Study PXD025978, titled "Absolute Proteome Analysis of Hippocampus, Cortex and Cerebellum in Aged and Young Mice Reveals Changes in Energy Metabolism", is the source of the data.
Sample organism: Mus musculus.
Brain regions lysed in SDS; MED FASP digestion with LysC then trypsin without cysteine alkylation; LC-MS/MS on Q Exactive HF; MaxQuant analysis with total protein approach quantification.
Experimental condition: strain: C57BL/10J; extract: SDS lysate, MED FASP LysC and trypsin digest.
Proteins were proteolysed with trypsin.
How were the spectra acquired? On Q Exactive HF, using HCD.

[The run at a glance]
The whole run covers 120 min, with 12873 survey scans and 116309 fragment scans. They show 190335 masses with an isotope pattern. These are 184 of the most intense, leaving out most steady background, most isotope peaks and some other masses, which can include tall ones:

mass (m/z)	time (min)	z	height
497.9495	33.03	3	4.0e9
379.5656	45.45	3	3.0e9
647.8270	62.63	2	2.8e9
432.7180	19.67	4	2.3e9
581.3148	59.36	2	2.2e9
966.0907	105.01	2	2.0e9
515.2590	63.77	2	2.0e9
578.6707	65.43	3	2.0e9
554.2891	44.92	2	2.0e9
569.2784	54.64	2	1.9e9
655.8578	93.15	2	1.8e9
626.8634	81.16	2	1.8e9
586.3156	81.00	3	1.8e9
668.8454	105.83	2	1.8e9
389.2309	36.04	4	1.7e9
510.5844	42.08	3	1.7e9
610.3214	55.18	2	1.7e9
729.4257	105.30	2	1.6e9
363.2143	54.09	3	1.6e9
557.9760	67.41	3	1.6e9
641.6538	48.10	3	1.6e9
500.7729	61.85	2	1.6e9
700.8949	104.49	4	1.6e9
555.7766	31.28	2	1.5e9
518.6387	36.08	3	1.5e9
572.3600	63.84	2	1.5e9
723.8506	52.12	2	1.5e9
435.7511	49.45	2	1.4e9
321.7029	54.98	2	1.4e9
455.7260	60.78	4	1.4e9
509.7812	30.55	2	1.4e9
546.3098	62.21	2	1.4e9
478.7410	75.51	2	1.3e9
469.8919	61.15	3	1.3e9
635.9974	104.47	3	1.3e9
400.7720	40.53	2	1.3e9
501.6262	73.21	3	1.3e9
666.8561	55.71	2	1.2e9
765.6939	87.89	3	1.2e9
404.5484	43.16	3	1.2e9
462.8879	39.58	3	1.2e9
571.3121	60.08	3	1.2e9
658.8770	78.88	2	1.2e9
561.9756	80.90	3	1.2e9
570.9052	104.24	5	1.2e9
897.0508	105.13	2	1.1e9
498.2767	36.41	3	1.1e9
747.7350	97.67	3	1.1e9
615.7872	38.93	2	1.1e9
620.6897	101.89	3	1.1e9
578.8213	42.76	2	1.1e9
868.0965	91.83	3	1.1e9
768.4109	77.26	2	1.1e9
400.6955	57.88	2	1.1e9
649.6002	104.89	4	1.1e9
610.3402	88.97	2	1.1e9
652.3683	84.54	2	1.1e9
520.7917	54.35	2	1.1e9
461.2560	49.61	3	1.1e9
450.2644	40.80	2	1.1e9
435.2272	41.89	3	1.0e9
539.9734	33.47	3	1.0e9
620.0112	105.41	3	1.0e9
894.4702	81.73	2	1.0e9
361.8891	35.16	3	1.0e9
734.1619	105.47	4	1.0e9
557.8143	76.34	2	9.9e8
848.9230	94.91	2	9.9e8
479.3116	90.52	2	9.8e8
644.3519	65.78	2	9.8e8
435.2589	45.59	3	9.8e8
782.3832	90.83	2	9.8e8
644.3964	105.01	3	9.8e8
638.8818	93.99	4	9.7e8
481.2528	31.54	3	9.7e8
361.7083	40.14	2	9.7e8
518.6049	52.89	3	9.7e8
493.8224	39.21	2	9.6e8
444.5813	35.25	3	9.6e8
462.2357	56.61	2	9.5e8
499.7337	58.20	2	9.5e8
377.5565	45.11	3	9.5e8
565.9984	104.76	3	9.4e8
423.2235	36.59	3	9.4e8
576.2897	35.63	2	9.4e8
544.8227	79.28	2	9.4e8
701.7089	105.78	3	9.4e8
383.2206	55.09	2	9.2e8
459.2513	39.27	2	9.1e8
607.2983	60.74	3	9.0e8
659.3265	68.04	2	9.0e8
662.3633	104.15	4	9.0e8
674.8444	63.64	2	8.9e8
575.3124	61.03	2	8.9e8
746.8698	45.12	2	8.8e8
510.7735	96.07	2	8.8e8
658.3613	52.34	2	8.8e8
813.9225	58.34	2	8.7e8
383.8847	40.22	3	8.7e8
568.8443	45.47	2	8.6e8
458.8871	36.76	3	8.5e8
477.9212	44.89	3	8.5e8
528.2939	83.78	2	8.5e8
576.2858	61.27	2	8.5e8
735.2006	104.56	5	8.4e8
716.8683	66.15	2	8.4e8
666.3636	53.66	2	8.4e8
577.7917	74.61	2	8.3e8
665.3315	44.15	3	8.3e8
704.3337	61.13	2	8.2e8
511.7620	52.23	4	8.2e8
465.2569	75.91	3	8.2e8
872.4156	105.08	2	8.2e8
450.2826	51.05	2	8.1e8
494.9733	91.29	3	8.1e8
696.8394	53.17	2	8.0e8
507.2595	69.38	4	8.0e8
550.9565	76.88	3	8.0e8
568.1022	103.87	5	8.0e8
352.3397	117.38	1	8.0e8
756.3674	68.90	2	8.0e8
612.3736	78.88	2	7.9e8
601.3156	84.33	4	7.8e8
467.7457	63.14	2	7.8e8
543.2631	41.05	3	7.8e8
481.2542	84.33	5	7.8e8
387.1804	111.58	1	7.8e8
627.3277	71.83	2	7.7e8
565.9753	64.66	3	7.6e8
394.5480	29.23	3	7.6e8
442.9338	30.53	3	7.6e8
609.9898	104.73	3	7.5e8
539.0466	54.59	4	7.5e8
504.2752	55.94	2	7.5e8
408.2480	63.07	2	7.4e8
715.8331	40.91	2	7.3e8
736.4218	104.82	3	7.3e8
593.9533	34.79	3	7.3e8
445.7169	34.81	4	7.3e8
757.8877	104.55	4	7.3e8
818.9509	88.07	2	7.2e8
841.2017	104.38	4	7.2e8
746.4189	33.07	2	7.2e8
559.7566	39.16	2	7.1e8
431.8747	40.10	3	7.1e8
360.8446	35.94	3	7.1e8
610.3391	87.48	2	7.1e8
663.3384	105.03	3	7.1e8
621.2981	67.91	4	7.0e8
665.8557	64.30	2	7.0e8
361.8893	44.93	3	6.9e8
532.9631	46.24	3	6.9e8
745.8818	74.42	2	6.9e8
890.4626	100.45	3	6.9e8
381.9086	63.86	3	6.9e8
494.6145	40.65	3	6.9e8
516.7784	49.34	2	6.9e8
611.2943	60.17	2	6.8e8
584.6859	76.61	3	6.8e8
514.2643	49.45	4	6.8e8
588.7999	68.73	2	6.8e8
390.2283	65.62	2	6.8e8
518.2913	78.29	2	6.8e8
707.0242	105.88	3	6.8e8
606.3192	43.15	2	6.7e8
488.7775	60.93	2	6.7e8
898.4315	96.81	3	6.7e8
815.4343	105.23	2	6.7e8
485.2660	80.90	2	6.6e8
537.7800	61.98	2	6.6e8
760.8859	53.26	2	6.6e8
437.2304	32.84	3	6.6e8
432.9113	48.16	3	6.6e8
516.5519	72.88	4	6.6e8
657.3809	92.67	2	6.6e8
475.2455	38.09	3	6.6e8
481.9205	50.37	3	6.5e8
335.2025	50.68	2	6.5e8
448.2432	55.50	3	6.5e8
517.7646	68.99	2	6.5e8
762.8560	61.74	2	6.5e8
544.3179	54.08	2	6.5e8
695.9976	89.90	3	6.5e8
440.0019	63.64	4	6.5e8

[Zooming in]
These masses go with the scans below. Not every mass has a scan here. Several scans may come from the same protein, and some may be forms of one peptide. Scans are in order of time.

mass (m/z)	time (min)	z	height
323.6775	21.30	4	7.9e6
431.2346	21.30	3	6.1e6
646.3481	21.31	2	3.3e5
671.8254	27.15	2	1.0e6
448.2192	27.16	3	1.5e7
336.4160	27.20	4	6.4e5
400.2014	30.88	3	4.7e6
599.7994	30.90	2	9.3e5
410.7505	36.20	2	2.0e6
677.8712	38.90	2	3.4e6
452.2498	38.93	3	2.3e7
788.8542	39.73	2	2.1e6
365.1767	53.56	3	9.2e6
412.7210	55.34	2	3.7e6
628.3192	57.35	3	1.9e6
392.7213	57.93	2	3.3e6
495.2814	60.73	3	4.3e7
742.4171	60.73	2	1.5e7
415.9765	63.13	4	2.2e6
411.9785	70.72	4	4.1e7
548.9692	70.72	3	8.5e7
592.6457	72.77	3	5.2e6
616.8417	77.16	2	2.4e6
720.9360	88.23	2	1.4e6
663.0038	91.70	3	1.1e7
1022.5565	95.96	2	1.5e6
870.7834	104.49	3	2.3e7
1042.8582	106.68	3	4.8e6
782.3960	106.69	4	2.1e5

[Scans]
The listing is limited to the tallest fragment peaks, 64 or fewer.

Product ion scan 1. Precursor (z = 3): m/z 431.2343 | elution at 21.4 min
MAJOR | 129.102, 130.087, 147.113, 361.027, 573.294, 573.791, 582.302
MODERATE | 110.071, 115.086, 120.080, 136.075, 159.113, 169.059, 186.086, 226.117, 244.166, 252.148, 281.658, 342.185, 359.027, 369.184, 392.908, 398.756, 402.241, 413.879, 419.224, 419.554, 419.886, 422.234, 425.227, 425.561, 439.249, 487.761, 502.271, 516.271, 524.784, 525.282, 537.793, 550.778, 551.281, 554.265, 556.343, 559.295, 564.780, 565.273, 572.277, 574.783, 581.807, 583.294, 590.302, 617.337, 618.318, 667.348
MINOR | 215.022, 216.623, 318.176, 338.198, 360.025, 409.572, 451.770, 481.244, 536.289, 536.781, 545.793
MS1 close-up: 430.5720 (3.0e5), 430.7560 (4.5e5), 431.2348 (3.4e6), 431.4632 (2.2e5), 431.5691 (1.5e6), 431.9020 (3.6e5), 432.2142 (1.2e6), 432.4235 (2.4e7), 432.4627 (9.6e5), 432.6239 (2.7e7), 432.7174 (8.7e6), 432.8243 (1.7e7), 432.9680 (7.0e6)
Possible sequences:
1) GQRFTLRDGNK (0.99)
Ions assigned: [(147.113, "y1 +K"), (318.176, "y3 +GN"), (186.086, "b2 +GQ"), (342.185, "b3 +R"), (590.302, "b5 +FT"), (487.761, "b8++ +LRD"), (516.271, "b9++ +G"), (573.294, "b10++ +N"), (129.102, "y1-H2O"), (130.087, "y1-NH3"), (572.277, "y5-NH3"), (169.059, "b2-NH3"), (564.780, "b10-NH3++"), (425.227, "precursor-H2O+++"), (425.561, "precursor-NH3+++"), (120.080, "immonium F"), (573.791, "b10++ 13C")]

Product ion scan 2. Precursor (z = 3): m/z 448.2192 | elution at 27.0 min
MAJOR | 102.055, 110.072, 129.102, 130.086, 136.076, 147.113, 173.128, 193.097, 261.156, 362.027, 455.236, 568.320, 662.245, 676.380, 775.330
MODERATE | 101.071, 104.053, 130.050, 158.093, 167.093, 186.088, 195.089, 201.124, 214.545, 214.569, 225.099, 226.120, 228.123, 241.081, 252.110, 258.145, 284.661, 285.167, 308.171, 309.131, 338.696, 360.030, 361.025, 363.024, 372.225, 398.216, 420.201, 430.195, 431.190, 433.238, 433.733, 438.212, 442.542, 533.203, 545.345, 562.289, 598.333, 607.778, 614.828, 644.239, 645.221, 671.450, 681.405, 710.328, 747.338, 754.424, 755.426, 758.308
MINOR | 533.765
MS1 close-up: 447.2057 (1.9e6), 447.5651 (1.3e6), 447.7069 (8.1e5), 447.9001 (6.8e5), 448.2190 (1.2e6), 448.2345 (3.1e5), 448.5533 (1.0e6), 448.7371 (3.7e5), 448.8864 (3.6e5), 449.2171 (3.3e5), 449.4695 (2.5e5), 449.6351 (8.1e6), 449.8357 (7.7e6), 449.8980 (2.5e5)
Possible sequences:
1) KGDECELLGHNK (0.99)
Ions assigned: [(147.113, "y1 +K"), (261.156, "y2 +N"), (398.216, "y3 +H"), (455.236, "y4 +G"), (228.123, "y4++"), (568.320, "y5 +L"), (284.661, "y5++"), (681.405, "y6 +L"), (607.778, "y11++"), (430.195, "b4"), (533.203, "b5 +C"), (662.245, "b6 +E"), (775.330, "b7 +L"), (129.102, "y1-H2O"), (130.086, "y1-NH3"), (438.212, "y4-NH3"), (644.239, "b6-H2O"), (645.221, "b6-NH3"), (758.308, "b7-NH3"), (747.338, "a7"), (442.542, "precursor-NH3+++"), (167.093, "GH-CO internal"), (195.089, "GH internal"), (252.110, "HN internal"), (308.171, "LGH internal"), (309.131, "GHN internal"), (102.055, "immonium E"), (110.072, "immonium H")]

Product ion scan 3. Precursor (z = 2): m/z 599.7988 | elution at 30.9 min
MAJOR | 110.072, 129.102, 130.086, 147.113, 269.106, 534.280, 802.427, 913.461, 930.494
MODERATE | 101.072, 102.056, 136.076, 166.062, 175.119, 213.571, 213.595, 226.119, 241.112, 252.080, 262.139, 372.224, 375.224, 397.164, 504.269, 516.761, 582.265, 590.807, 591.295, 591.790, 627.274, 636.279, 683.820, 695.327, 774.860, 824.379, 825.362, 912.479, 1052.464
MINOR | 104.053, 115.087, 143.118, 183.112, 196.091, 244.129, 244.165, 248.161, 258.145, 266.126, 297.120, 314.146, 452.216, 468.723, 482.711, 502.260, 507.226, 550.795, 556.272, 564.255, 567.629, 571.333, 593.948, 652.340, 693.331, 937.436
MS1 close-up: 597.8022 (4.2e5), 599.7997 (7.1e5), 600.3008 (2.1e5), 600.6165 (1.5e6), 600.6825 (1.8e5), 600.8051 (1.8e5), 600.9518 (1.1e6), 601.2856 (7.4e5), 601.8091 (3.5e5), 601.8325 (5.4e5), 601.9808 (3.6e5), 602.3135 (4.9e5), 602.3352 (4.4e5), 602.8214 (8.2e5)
Possible sequences:
1) MHQGQLEIDK (0.99)
Ions assigned: [(147.113, "y1 +K"), (262.139, "y2 +D"), (375.224, "y3 +I"), (504.269, "y4 +E"), (802.427, "y7 +GQL"), (930.494, "y8 +Q"), (534.280, "y9++ +H"), (269.106, "b2 +MH"), (397.164, "b3 +Q"), (695.327, "b6 +GQL"), (824.379, "b7 +E"), (1052.464, "b9 +ID"), (129.102, "y1-H2O"), (130.086, "y1-NH3"), (244.129, "y2-H2O"), (912.479, "y8-H2O"), (913.461, "y8-NH3"), (241.112, "a2"), (591.295, "precursor-NH3++"), (266.126, "HQ internal"), (314.146, "QGQ internal"), (101.072, "immonium Q"), (102.056, "immonium E"), (104.053, "immonium M"), (110.072, "immonium H")]

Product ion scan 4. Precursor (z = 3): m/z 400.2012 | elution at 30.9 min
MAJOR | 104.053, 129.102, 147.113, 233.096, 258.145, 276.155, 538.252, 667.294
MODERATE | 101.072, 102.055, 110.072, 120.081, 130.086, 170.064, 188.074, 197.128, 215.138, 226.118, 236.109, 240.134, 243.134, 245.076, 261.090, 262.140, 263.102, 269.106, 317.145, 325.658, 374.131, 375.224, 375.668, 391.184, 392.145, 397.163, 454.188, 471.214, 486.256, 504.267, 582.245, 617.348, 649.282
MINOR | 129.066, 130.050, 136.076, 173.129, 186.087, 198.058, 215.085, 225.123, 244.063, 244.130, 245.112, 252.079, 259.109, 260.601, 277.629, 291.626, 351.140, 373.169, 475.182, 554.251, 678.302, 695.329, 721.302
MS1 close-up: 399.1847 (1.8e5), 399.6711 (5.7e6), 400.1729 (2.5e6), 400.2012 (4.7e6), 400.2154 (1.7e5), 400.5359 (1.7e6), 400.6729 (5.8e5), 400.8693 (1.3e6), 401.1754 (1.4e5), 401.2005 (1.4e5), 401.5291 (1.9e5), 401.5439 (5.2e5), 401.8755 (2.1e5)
Same neutral mass as scan 3, at another charge and at about the same time. The peaks in common include scan 3's b2, b3, b6, y1, y2, y3 and y4.
Possible sequences:
1) MHQGQLEIDK (0.99)
Ions assigned: [(147.113, "y1 +K"), (262.140, "y2 +D"), (375.224, "y3 +I"), (504.267, "y4 +E"), (617.348, "y5 +L"), (269.106, "b2 +MH"), (397.163, "b3 +Q"), (454.188, "b4 +G"), (582.245, "b5 +Q"), (291.626, "b5++"), (695.329, "b6 +L"), (129.102, "y1-H2O"), (130.086, "y1-NH3"), (244.130, "y2-H2O"), (245.112, "y2-NH3"), (486.256, "y4-H2O"), (678.302, "b6-NH3"), (554.251, "a5"), (101.072, "immonium Q"), (102.055, "immonium E"), (104.053, "immonium M"), (110.072, "immonium H")]

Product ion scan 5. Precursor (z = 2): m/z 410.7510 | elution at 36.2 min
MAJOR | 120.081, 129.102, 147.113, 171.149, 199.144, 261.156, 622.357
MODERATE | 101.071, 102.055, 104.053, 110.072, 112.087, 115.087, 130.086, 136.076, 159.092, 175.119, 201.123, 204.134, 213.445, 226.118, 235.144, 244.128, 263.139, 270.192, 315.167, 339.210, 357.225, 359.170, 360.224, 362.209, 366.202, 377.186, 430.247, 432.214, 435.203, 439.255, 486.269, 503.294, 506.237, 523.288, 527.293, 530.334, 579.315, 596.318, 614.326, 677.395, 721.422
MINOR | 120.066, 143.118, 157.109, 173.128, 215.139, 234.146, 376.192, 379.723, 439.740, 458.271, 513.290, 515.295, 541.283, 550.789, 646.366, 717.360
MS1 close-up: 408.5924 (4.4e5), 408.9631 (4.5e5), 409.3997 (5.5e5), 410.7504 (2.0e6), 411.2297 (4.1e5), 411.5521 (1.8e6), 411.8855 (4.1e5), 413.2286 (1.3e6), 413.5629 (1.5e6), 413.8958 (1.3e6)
Possible sequences:
1) VVVYVNK (0.99)
Ions assigned: [(147.113, "y1 +K"), (261.156, "y2 +N"), (360.224, "y3 +V"), (523.288, "y4 +Y"), (622.357, "y5 +V"), (721.422, "y6 +V"), (199.144, "b2 +VV"), (129.102, "y1-H2O"), (130.086, "y1-NH3"), (244.128, "y2-NH3"), (171.149, "a2"), (235.144, "VY-CO internal"), (263.139, "VY internal"), (362.209, "VVY internal"), (136.076, "immonium Y")]

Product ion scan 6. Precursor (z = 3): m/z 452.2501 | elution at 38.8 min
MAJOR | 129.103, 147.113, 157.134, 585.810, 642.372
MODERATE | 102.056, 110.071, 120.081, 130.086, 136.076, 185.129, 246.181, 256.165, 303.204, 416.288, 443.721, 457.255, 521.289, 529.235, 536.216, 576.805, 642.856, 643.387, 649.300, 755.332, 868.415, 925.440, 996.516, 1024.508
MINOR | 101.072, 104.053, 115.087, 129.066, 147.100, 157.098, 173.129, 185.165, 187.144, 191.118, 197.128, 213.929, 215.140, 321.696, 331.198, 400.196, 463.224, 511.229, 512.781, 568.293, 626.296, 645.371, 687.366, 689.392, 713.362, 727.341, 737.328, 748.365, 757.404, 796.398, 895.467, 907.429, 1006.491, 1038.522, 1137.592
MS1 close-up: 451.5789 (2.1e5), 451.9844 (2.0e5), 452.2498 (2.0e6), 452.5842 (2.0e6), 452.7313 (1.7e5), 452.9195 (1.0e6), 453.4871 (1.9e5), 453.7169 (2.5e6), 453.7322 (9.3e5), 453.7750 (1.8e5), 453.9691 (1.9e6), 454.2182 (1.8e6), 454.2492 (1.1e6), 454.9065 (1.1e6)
Possible sequences:
1) ALEQRDPELGVK (0.99)
Ions assigned: [(147.113, "y1 +K"), (246.181, "y2 +V"), (303.204, "y3 +G"), (416.288, "y4 +L"), (321.696, "y6++ +PE"), (757.404, "y7 +D"), (457.255, "y8++ +R"), (521.289, "y9++ +Q"), (585.810, "y10++ +E"), (185.129, "b2 +AL"), (713.362, "b6"), (129.103, "y1-H2O"), (130.086, "y1-NH3"), (512.781, "y9-NH3++"), (576.805, "y10-H2O++"), (157.134, "a2"), (157.098, "GV internal"), (400.196, "QRD internal"), (529.235, "EQRD internal"), (101.072, "immonium Q"), (102.056, "immonium E")]

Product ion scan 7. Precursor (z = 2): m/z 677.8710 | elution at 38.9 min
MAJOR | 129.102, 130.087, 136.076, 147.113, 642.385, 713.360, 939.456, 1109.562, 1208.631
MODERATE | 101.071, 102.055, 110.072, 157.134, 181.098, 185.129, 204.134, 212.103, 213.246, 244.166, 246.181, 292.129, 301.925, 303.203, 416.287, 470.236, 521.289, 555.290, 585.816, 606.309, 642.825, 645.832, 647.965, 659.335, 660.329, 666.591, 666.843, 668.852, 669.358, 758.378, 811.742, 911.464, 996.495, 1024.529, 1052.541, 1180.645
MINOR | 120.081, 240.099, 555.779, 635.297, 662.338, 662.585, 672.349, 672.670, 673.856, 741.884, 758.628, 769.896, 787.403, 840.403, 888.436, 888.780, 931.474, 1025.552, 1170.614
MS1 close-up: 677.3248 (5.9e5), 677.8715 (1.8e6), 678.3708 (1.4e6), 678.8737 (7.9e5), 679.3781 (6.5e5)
Same neutral mass as scan 6, at another charge and at about the same time. The peaks in common include that scan's b2, b6, y1, y2, y3, y4, y9++ and y10++.
Possible sequences:
1) ALEQRDPELGVK (0.99)
Ions assigned: [(147.113, "y1 +K"), (246.181, "y2 +V"), (303.203, "y3 +G"), (416.287, "y4 +L"), (642.385, "y6 +PE"), (521.289, "y9++ +QRD"), (1170.614, "y10 +E"), (585.816, "y10++"), (185.129, "b2 +AL"), (713.360, "b6"), (939.456, "b8 +PE"), (470.236, "b8++"), (1052.541, "b9 +L"), (1109.562, "b10 +G"), (555.290, "b10++"), (1208.631, "b11 +V"), (129.102, "y1-H2O"), (130.087, "y1-NH3"), (157.134, "a2"), (911.464, "a8"), (669.358, "precursor-NH3++"), (101.071, "immonium Q"), (102.055, "immonium E")]

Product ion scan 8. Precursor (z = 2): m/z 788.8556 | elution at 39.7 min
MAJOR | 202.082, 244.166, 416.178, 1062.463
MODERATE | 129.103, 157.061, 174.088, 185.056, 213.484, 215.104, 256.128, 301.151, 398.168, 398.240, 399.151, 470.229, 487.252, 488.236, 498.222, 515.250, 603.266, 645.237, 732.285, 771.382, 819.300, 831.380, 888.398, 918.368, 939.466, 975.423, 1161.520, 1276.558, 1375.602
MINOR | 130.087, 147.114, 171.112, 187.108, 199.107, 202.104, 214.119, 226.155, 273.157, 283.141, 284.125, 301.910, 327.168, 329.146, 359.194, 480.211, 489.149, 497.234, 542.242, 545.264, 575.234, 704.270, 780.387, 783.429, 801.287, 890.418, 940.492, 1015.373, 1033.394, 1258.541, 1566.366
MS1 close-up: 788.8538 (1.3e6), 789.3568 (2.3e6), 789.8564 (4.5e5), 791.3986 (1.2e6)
Possible sequences:
1) SNVDVSSGVEDEDPK (0.99)
Ions assigned: [(147.114, "y1 +K"), (244.166, "y2 +P"), (359.194, "y3 +D"), (488.236, "y4 +E"), (603.266, "y5 +D"), (831.380, "y7 +VE"), (888.398, "y8 +G"), (975.423, "y9 +S"), (1062.463, "y10 +S"), (1161.520, "y11 +V"), (1276.558, "y12 +D"), (202.082, "b2 +SN"), (301.151, "b3 +V"), (416.178, "b4 +D"), (515.250, "b5 +V"), (129.103, "y1-H2O"), (130.087, "y1-NH3"), (226.155, "y2-H2O"), (470.229, "y4-H2O"), (1258.541, "y12-H2O"), (185.056, "b2-NH3"), (283.141, "b3-H2O"), (284.125, "b3-NH3"), (398.168, "b4-H2O"), (399.151, "b4-NH3"), (497.234, "b5-H2O"), (498.222, "b5-NH3"), (174.088, "a2"), (273.157, "a3"), (487.252, "a5"), (187.108, "VS internal"), (214.119, "NV internal"), (215.104, "VD internal"), (329.146, "NVD internal"), (489.149, "EDED internal")]

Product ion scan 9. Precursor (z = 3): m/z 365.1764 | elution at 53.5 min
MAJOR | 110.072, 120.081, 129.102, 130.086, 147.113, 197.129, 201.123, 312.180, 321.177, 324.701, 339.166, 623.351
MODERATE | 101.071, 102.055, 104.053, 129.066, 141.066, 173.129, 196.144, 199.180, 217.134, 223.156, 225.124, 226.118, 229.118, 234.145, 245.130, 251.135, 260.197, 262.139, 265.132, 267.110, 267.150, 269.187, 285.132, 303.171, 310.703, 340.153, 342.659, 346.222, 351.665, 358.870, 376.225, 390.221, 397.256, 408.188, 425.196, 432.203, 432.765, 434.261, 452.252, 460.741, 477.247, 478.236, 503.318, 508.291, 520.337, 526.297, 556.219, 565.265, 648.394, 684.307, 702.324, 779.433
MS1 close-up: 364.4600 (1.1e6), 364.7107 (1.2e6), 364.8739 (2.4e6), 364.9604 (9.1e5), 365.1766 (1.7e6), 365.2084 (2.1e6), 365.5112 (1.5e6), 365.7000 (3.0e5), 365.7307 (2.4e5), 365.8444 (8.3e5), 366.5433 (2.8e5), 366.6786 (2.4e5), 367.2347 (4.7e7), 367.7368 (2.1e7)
Possible sequences:
1) PFFHSLCDK (0.99)
Ions assigned: [(147.113, "y1 +K"), (262.139, "y2 +D"), (478.236, "y4 +LC"), (565.265, "y5 +S"), (702.324, "y6 +H"), (351.665, "y6++"), (425.196, "y7++ +F"), (245.130, "b2 +PF"), (265.132, "b4++ +FH"), (129.102, "y1-H2O"), (130.086, "y1-NH3"), (684.307, "y6-H2O"), (342.659, "y6-H2O++"), (217.134, "a2"), (432.203, "FFH internal"), (110.072, "immonium H"), (120.081, "immonium F")]

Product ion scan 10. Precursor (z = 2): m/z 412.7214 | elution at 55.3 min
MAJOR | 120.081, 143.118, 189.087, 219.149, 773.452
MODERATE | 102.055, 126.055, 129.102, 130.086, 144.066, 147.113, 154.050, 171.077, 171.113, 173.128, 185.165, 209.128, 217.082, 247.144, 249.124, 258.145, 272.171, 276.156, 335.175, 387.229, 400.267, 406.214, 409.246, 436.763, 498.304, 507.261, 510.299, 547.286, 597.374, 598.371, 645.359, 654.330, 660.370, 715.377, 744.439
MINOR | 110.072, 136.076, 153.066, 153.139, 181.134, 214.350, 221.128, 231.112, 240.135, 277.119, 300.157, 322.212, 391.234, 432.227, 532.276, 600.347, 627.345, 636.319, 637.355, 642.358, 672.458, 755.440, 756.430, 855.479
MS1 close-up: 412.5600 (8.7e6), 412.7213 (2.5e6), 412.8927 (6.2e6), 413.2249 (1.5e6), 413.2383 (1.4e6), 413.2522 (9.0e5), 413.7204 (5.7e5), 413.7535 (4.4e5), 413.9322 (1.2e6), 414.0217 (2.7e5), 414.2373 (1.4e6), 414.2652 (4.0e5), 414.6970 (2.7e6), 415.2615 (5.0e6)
Possible sequences:
1) GLFTAGMK (0.95)
Ions assigned: [(147.113, "y1 +K"), (335.175, "y3 +GM"), (406.214, "y4 +A"), (507.261, "y5 +T"), (654.330, "y6 +F"), (171.113, "b2 +GL"), (547.286, "b6"), (129.102, "y1-H2O"), (130.086, "y1-NH3"), (636.319, "y6-H2O"), (143.118, "a2"), (120.081, "immonium F")]

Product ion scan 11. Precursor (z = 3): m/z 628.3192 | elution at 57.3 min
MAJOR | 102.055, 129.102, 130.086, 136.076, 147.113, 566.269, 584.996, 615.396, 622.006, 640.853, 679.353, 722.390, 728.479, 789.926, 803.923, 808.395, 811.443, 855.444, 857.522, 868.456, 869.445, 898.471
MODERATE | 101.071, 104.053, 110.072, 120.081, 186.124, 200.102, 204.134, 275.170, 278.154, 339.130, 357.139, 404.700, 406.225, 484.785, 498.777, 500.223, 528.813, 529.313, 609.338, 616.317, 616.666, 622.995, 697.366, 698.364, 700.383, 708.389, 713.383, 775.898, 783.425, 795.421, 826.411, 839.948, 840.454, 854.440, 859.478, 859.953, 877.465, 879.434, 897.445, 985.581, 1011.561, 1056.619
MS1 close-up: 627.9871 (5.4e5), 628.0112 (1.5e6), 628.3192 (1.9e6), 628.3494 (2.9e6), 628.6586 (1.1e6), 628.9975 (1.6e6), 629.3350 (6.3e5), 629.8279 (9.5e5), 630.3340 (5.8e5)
Possible sequences:
1) ESTGLDPTALSPANPREK (0.90)
Ions assigned: [(147.113, "y1 +K"), (529.313, "y4 +PRE"), (811.443, "y7 +PAN"), (406.225, "y7++"), (898.471, "y8 +S"), (1011.561, "y9 +L"), (640.853, "y12++ +PTA"), (698.364, "y13++ +D"), (783.425, "y15++ +GL"), (877.465, "y17++ +ST"), (129.102, "y1-H2O"), (130.086, "y1-NH3"), (697.366, "y6-NH3"), (868.456, "y17-H2O++"), (357.139, "b4-H2O"), (102.055, "a1")]

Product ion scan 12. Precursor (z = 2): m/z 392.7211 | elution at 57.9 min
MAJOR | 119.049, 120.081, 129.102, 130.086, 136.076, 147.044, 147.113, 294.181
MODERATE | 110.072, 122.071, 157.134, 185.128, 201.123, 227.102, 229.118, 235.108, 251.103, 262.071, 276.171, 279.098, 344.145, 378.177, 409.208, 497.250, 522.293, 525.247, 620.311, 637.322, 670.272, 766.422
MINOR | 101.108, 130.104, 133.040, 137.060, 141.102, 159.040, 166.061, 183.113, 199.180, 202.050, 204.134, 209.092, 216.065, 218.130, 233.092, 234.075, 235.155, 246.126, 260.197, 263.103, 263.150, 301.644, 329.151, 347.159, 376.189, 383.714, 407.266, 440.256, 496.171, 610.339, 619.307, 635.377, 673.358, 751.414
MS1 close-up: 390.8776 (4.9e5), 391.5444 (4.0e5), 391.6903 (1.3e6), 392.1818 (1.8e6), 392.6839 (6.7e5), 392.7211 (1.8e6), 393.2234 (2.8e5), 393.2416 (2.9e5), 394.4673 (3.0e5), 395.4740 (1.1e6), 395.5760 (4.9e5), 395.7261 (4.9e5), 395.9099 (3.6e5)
Possible sequences: no confident match

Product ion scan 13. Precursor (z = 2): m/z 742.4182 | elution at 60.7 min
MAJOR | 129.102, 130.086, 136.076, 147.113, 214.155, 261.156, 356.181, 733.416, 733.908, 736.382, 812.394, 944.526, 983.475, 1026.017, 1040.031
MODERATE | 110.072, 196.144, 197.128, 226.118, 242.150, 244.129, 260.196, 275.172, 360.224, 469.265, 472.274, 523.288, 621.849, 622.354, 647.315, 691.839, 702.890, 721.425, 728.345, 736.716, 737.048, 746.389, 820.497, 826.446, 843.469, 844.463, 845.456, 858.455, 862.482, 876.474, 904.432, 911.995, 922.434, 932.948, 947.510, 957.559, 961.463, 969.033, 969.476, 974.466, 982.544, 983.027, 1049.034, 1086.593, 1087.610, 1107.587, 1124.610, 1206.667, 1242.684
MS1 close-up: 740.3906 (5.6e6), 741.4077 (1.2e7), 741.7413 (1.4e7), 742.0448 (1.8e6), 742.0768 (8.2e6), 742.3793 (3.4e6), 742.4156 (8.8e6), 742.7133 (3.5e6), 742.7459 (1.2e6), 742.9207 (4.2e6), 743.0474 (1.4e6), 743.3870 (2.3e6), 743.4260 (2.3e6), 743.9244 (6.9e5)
Relative to scan 5, the neutral mass is about 663.33 Da heavier. Shared peaks include scan 5's y1, y2, y3, y4, y5 and y6. Shifted by that mass: scan 5's b2 to 862.482 (b8 here).
Possible sequences:
1) QIGVEHVVVYVNK (0.99)
Ions assigned: [(147.113, "y1 +K"), (261.156, "y2 +N"), (360.224, "y3 +V"), (523.288, "y4 +Y"), (622.354, "y5 +V"), (721.425, "y6 +V"), (820.497, "y7 +V"), (957.559, "y8 +H"), (1086.593, "y9 +E"), (1242.684, "y11 +GV"), (621.849, "y11++"), (242.150, "b2 +QI"), (862.482, "b8"), (1124.610, "b10 +VY"), (129.102, "y1-H2O"), (130.086, "y1-NH3"), (244.129, "y2-NH3"), (647.315, "b6-NH3"), (746.389, "b7-NH3"), (844.463, "b8-H2O"), (845.456, "b8-NH3"), (944.526, "b9-NH3"), (472.274, "b9-H2O++"), (1107.587, "b10-NH3"), (214.155, "a2"), (733.416, "precursor-H2O++"), (733.908, "precursor-NH3++"), (110.072, "immonium H"), (136.076, "immonium Y")]

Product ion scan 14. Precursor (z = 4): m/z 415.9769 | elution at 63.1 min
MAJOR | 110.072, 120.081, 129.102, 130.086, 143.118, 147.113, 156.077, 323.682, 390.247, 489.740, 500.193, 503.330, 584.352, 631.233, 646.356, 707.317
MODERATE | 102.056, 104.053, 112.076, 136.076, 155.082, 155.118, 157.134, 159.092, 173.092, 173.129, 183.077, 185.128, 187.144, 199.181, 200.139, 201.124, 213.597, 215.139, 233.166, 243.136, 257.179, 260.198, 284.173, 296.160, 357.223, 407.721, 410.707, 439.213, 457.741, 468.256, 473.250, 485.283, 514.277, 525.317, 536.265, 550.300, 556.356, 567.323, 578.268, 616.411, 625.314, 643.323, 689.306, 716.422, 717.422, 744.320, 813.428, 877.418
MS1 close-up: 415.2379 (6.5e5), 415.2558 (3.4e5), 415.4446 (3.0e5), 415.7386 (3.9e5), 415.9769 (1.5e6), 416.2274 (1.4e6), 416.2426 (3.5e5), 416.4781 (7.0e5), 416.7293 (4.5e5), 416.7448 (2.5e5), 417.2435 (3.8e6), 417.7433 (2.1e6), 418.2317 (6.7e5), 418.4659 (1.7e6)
Possible sequences:
1) NIRTVVTGIEM(ox)FHK (0.99)
Ions assigned: [(147.113, "y1 +K"), (284.173, "y2 +H"), (578.268, "y4 +M(ox)F"), (707.317, "y5 +E"), (410.707, "y6++ +I"), (877.418, "y7 +G"), (439.213, "y7++"), (489.740, "y8++ +T"), (485.283, "b4"), (584.352, "b5 +V"), (129.102, "y1-H2O"), (130.086, "y1-NH3"), (514.277, "y4-CH4SO"), (643.323, "y5-CH4SO"), (689.306, "y5-H2O"), (813.428, "y7-CH4SO"), (457.741, "y8-CH4SO++"), (468.256, "b4-NH3"), (567.323, "b5-NH3"), (200.139, "a2"), (556.356, "a5"), (357.223, "RTV internal"), (102.056, "immonium E"), (104.053, "immonium M"), (110.072, "immonium H"), (120.081, "immonium F")]

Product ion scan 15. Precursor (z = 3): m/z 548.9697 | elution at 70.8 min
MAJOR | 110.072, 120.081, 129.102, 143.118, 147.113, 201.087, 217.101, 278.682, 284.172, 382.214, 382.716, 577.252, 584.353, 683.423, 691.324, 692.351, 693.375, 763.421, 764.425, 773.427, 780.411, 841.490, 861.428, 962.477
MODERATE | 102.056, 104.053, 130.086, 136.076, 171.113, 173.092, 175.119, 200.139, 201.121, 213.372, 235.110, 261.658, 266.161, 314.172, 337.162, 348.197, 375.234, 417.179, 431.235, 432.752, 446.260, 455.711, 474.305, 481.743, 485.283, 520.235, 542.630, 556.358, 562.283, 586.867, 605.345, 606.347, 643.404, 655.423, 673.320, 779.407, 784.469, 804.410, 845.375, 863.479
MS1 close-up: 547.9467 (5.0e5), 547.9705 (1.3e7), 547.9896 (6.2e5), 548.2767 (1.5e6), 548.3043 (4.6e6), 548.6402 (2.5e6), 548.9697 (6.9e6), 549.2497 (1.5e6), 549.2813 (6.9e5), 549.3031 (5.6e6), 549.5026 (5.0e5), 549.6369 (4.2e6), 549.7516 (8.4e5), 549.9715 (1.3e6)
Compared with scan 14, the neutral mass is about 15.99 Da lighter. Shared peaks include scan 14's b4, b5, y1 and y2. Moved by the same mass, divided by the ion's charge: scan 14's y4 to 562.283, y5 to 691.324, y7 to 861.428, y8++ to 481.743.
Possible sequences:
1) NIRTVVTGIEMFHK (0.99)
Ions assigned: [(147.113, "y1 +K"), (284.172, "y2 +H"), (562.283, "y4 +MF"), (691.324, "y5 +E"), (804.410, "y6 +I"), (861.428, "y7 +G"), (962.477, "y8 +T"), (481.743, "y8++"), (485.283, "b4"), (584.353, "b5 +V"), (683.423, "b6 +V"), (784.469, "b7 +T"), (841.490, "b8 +G"), (129.102, "y1-H2O"), (130.086, "y1-NH3"), (266.161, "y2-H2O"), (673.320, "y5-H2O"), (337.162, "y5-H2O++"), (200.139, "a2"), (556.358, "a5"), (655.423, "a6"), (143.118, "GI-CO internal"), (171.113, "GI internal"), (102.056, "immonium E"), (104.053, "immonium M"), (110.072, "immonium H"), (120.081, "immonium F")]

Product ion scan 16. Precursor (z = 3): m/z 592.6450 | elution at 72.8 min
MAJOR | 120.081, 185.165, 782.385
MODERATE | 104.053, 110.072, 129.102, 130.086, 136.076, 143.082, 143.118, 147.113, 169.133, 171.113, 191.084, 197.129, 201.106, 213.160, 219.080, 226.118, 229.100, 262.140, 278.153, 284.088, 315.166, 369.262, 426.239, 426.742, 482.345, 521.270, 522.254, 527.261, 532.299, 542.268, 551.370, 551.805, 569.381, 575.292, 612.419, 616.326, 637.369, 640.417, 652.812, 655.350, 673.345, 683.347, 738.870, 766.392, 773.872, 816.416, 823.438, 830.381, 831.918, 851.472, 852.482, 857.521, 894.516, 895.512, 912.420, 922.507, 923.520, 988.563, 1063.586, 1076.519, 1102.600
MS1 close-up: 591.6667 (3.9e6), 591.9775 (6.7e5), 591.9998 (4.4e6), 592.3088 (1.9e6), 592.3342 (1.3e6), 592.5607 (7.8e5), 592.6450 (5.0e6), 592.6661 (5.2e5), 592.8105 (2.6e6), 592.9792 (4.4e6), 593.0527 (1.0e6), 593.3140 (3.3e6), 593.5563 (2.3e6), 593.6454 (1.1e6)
Possible sequences:
1) IVSMNENMALRAALDK (0.99)
Ions assigned: [(147.113, "y1 +K"), (262.140, "y2 +D"), (857.521, "y8"), (988.563, "y9 +M"), (1102.600, "y10 +N"), (551.805, "y10++"), (616.326, "y11++ +E"), (673.345, "y12++ +N"), (738.870, "y13++ +M"), (782.385, "y14++ +S"), (831.918, "y15++ +V"), (213.160, "b2 +IV"), (129.102, "y1-H2O"), (130.086, "y1-NH3"), (773.872, "y14-NH3++"), (527.261, "b5-H2O"), (185.165, "a2"), (104.053, "immonium M")]

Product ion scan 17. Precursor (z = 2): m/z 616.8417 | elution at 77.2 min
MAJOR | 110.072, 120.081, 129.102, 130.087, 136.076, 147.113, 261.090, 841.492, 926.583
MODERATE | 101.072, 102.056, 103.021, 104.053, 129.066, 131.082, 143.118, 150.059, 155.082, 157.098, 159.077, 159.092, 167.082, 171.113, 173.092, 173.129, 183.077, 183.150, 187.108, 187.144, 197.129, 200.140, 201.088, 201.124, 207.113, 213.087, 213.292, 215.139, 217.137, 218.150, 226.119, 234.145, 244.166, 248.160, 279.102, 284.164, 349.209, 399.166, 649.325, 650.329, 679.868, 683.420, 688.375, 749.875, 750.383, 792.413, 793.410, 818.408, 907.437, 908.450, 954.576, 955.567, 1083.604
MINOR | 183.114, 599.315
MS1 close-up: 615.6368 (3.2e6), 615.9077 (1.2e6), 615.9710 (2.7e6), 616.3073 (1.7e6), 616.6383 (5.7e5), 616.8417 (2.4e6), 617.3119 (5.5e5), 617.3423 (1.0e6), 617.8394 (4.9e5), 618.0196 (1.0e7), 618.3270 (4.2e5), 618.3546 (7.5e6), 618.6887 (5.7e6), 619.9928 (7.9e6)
Compared with scan 15, this peptide measures about 412.22 Da lighter. Recurring here: that scan's b6 and b8. Shifted by that mass: scan 15's y4 to 150.059 (y1 here), y5 to 279.102 (y2 here).
Possible sequences:
1) NIRTVVTGIEM (0.98)
Ions assigned: [(150.059, "y1 +M"), (279.102, "y2 +E"), (649.325, "y6"), (683.420, "b6"), (841.492, "b8 +TG"), (954.576, "b9 +I"), (261.090, "y2-H2O"), (284.164, "b5-NH3++"), (200.140, "a2"), (926.583, "a9"), (102.056, "immonium E"), (104.053, "immonium M")]

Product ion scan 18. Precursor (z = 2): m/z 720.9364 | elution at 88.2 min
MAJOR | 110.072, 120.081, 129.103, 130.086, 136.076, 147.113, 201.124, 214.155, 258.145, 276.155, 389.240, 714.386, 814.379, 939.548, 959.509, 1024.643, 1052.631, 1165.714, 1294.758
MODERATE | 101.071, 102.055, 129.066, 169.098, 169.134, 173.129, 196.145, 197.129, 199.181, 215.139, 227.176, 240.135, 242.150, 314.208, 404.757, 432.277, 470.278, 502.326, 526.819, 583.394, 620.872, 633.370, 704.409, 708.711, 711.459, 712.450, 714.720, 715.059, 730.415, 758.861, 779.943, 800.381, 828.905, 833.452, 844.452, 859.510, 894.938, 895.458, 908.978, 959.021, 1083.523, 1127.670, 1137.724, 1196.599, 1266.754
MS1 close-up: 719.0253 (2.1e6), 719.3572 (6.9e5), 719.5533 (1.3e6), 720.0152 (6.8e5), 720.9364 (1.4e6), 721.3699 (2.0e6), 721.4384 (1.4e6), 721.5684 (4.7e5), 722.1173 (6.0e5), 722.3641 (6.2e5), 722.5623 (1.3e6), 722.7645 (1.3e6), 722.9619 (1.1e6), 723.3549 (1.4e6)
Possible sequences:
1) SLILRQPMILEK (0.99)
Ions assigned: [(147.113, "y1 +K"), (276.155, "y2 +E"), (389.240, "y3 +L"), (502.326, "y4 +I"), (633.370, "y5 +M"), (730.415, "y6 +P"), (1127.670, "y9 +LRQ"), (620.872, "y10++ +I"), (201.124, "b2 +SL"), (314.208, "b3 +I"), (583.394, "b5 +LR"), (711.459, "b6 +Q"), (404.757, "b7++ +P"), (939.548, "b8 +M"), (470.278, "b8++"), (1052.631, "b9 +I"), (526.819, "b9++"), (1165.714, "b10 +L"), (1294.758, "b11 +E"), (129.103, "y1-H2O"), (130.086, "y1-NH3"), (258.145, "y2-H2O"), (173.129, "a2"), (1024.643, "a9"), (1137.724, "a10"), (199.181, "LI-CO internal"), (227.176, "LI internal"), (101.071, "immonium Q"), (102.055, "immonium E")]

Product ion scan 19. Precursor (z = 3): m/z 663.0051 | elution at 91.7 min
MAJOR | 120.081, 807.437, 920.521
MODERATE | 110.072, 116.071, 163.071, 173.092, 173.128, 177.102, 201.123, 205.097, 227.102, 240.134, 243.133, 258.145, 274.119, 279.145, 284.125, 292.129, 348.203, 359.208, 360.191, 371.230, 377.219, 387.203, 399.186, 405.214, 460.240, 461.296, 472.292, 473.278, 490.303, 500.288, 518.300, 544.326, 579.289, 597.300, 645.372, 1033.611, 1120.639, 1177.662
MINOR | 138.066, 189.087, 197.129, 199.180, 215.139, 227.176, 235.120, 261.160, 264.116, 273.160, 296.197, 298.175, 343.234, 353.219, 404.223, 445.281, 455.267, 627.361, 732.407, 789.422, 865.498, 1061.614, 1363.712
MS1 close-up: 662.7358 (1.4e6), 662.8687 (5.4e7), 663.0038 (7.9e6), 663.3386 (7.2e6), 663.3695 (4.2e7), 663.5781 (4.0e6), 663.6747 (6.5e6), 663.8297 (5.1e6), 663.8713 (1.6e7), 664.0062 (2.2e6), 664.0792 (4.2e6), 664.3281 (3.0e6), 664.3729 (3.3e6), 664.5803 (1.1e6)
Possible sequences: no reliable match

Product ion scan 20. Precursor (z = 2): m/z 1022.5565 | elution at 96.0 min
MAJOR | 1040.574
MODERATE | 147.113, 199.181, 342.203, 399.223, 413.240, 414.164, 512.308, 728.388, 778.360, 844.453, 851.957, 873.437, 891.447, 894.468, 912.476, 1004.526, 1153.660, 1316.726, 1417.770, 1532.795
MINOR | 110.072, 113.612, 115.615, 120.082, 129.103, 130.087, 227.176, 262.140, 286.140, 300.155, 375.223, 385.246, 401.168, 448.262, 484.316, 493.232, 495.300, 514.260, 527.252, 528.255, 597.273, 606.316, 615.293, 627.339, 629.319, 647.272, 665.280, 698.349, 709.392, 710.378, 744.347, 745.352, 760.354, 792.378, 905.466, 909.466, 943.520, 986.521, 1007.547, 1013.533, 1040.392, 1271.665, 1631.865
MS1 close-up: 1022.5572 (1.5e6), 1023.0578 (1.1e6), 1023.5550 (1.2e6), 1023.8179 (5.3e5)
Possible sequences:
1) LLDAVDTYIPVPTRDLDK (0.99)
Ions assigned: [(147.113, "y1 +K"), (262.140, "y2 +D"), (375.223, "y3 +L"), (844.453, "y7"), (943.520, "y8 +V"), (1040.574, "y9 +P"), (1153.660, "y10 +I"), (1316.726, "y11 +Y"), (1417.770, "y12 +T"), (709.392, "y12++"), (1532.795, "y13 +D"), (1631.865, "y14 +V"), (851.957, "y15++ +A"), (909.466, "y16++ +D"), (227.176, "b2 +LL"), (342.203, "b3 +D"), (413.240, "b4 +A"), (512.308, "b5 +V"), (627.339, "b6 +D"), (728.388, "b7 +T"), (891.447, "b8 +Y"), (1004.526, "b9 +I"), (129.103, "y1-H2O"), (130.087, "y1-NH3"), (710.378, "b7-H2O"), (873.437, "b8-H2O"), (986.521, "b9-H2O"), (199.181, "a2"), (385.246, "a4"), (484.316, "a5"), (286.140, "DAV internal"), (300.155, "LDA internal"), (399.223, "LDAV internal"), (401.168, "DAVD internal"), (493.232, "DTYI internal"), (698.349, "PTRDLD internal")]

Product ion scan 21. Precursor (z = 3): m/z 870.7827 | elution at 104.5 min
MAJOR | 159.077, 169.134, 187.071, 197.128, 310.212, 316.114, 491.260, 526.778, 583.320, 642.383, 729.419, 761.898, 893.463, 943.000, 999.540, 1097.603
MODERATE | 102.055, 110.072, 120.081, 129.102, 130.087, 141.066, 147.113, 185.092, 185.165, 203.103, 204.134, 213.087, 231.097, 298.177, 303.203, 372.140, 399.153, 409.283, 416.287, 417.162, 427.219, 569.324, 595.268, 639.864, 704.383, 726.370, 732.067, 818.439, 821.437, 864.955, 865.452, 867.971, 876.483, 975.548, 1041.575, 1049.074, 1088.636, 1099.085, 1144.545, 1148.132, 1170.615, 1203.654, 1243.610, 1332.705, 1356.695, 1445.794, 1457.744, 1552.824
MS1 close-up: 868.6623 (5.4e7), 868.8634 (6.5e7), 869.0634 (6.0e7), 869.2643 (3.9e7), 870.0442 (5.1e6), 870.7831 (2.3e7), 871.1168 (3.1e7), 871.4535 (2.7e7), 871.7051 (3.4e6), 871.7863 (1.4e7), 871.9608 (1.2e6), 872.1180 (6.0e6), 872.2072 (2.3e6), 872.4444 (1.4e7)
Relative to scan 6, this peptide measures about 1255.60 Da heavier. Shared peaks include scan 6's y1, y3 and y4.
Possible sequences:
1) GEETPVIVGSALCALEQRDPELGVK (0.90)
Ions assigned: [(147.113, "y1 +K"), (303.203, "y3 +GV"), (416.287, "y4 +L"), (642.383, "y6 +PE"), (1041.575, "y9 +QRD"), (1170.615, "y10 +E"), (1457.744, "y13 +CAL"), (821.437, "y15++ +AL"), (864.955, "y16++ +S"), (893.463, "y17++ +G"), (943.000, "y18++ +V"), (999.540, "y19++ +I"), (1049.074, "y20++ +V"), (1097.603, "y21++ +P"), (1148.132, "y22++ +T"), (187.071, "b2 +GE"), (316.114, "b3 +E"), (417.162, "b4 +T"), (726.370, "b7 +PVI"), (129.102, "y1-H2O"), (130.087, "y1-NH3"), (1552.824, "y14-H2O"), (399.153, "b4-H2O"), (595.268, "b6-H2O"), (159.077, "a2"), (169.134, "PV-CO internal"), (185.092, "DP-CO internal"), (197.128, "PV internal"), (203.103, "ET-CO internal"), (213.087, "DP internal"), (231.097, "ET internal"), (298.177, "TPV internal"), (310.212, "PVI internal"), (409.283, "PVIV internal"), (427.219, "ETPV internal"), (102.055, "immonium E"), (865.452, "y16++ 13C")]

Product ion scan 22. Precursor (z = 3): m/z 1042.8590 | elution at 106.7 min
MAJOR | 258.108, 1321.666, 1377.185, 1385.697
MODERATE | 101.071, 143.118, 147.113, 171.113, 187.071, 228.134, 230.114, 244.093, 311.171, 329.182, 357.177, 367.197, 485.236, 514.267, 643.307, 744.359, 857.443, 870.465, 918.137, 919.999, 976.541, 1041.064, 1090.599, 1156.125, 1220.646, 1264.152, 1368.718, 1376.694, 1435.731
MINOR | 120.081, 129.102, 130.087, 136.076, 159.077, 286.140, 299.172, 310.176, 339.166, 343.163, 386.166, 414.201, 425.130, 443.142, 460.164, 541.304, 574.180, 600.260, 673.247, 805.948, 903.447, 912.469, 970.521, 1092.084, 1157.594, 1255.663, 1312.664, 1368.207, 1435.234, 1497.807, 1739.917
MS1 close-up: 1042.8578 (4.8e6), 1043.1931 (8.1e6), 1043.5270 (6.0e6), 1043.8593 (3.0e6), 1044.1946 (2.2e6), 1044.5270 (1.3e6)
Possible sequences:
1) ADAVQDSEMVELVELEIRELLTEFGYK (0.99)
Ions assigned: [(147.113, "y1 +K"), (310.176, "y2 +Y"), (367.197, "y3 +G"), (514.267, "y4 +F"), (643.307, "y5 +E"), (744.359, "y6 +T"), (857.443, "y7 +L"), (970.521, "y8 +L"), (1255.663, "y10 +RE"), (1497.807, "y12 +EI"), (805.948, "y13++ +L"), (1739.917, "y14 +E"), (870.465, "y14++"), (919.999, "y15++ +V"), (976.541, "y16++ +L"), (1041.064, "y17++ +E"), (1090.599, "y18++ +V"), (1156.125, "y19++ +M"), (1220.646, "y20++ +E"), (1264.152, "y21++ +S"), (1321.666, "y22++ +D"), (1385.697, "y23++ +Q"), (1435.234, "y24++ +V"), (187.071, "b2 +AD"), (258.108, "b3 +A"), (357.177, "b4 +V"), (485.236, "b5 +Q"), (600.260, "b6 +D"), (129.102, "y1-H2O"), (130.087, "y1-NH3"), (1312.664, "y22-H2O++"), (1376.694, "y23-H2O++"), (1377.185, "y23-NH3++"), (339.166, "b4-H2O"), (159.077, "a2"), (230.114, "a3"), (329.182, "a4"), (143.118, "AV-CO internal"), (171.113, "AV internal"), (228.134, "VQ internal"), (244.093, "QD internal"), (286.140, "DAV internal"), (299.172, "AVQ internal"), (343.163, "VQD internal"), (414.201, "DAVQ internal"), (460.164, "QDSE internal"), (101.071, "immonium Q"), (120.081, "immonium F"), (136.076, "immonium Y"), (1435.731, "y24++ 13C")]

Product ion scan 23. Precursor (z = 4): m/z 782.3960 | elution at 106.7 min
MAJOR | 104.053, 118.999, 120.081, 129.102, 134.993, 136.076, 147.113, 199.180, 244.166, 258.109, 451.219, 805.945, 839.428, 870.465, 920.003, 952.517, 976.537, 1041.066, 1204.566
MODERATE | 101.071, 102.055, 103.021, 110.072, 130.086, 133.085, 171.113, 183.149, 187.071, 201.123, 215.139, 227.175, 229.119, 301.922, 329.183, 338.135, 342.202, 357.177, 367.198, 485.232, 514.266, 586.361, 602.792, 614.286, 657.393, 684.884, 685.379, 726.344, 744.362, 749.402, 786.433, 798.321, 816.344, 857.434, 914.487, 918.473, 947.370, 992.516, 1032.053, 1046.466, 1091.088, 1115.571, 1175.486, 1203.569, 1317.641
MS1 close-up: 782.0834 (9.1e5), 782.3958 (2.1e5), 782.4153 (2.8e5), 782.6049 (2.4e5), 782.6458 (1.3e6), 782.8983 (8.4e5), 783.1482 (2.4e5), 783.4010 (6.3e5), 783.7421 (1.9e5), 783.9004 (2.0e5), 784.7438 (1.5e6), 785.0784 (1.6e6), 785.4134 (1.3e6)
Same neutral mass as scan 22, in a different charge state and at about the same time. Recurring here: that scan's y4, y6, y7, y13++, y14++, y15++, y16++ and y17++.
Possible sequences:
1) ADAVQDSEMVELVELEIRELLTEFGYK (0.99)
Ions assigned: [(147.113, "y1 +K"), (367.198, "y3 +GY"), (514.266, "y4 +F"), (744.362, "y6 +TE"), (857.434, "y7 +L"), (684.884, "y11++"), (749.402, "y12++ +E"), (805.945, "y13++ +L"), (870.465, "y14++ +E"), (920.003, "y15++ +V"), (976.537, "y16++ +L"), (1041.066, "y17++ +E"), (187.071, "b2 +AD"), (258.109, "b3 +A"), (357.177, "b4 +V"), (485.232, "b5 +Q"), (816.344, "b8 +DSE"), (947.370, "b9 +M"), (1046.466, "b10 +V"), (1175.486, "b11 +E"), (129.102, "y1-H2O"), (130.086, "y1-NH3"), (726.344, "y6-H2O"), (839.428, "y7-H2O"), (952.517, "y8-H2O"), (1032.053, "y17-H2O++"), (798.321, "b8-H2O"), (329.183, "a4"), (171.113, "AV internal"), (199.180, "LL-CO internal"), (201.123, "VE-CO internal"), (215.139, "LT internal"), (227.175, "LL internal"), (229.119, "VE internal"), (342.202, "VEL internal"), (101.071, "immonium Q"), (102.055, "immonium E"), (104.053, "immonium M"), (120.081, "immonium F"), (136.076, "immonium Y"), (685.379, "y11++ 13C")]

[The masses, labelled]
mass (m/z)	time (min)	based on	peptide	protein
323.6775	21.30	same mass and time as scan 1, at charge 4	GQRFTLRDGNK	Tufm
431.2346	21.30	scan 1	GQRFTLRDGNK	Tufm
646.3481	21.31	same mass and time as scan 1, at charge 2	GQRFTLRDGNK	Tufm
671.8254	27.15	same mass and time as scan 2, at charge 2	KGDECELLGHNK	Tufm
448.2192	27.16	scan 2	KGDECELLGHNK	Tufm
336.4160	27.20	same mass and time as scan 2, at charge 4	KGDECELLGHNK	Tufm
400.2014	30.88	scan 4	MHQGQLEIDK	Tamm41
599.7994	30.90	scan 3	MHQGQLEIDK	Tamm41
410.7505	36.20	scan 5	VVVYVNK	Tufm
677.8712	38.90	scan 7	ALEQRDPELGVK	Tufm
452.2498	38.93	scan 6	ALEQRDPELGVK	Tufm
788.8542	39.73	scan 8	SNVDVSSGVEDEDPK	Pitpnm3
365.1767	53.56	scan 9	PFFHSLCDK	Txn
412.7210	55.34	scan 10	GLFTAGMK	Tamm41
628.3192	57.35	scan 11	ESTGLDPTALSPANPREK	Pitpnm3
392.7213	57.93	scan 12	unassigned	-
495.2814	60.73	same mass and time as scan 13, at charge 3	QIGVEHVVVYVNK	Tufm
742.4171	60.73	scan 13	QIGVEHVVVYVNK	Tufm
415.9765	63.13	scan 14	NIRTVVTGIEM(ox)FHK	Tufm
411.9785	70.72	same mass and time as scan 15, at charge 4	NIRTVVTGIEMFHK	Tufm
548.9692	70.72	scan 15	NIRTVVTGIEMFHK	Tufm
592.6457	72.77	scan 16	IVSMNENMALRAALDK	Tamm41
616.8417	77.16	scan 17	NIRTVVTGIEM	Tufm
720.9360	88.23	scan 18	SLILRQPMILEK	Tufm
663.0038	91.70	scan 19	unassigned	-
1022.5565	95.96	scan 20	LLDAVDTYIPVPTRDLDK	Tufm
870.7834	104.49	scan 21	GEETPVIVGSALCALEQRDPELGVK	Tufm
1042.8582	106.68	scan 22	ADAVQDSEMVELVELEIRELLTEFGYK	Tufm
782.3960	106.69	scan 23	ADAVQDSEMVELVELEIRELLTEFGYK	Tufm

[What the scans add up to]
- Scans 1, 2, 5, 6, 7, 13, 14, 15, 17, 18, 20, 21, 22 and 23: 11 peptides of Elongation factor Tu, mitochondrial (Tufm, Q8BFR5). These scans cover residues 170-234, 239-256, 286-311 and 407-429 of its 452 residues.
- Scans 3, 4, 10 and 16: 3 peptides of Phosphatidate cytidylyltransferase, mitochondrial (Tamm41, Q3TUH1). These scans cover residues 140-155, 230-239 and 308-315 of its 337 residues.
- Scans 8 and 11: 2 peptides of Membrane-associated phosphatidylinositol transfer protein 3 (Pitpnm3, Q3UHE1). These scans cover residues 321-335 and 602-619 of its 974 residues.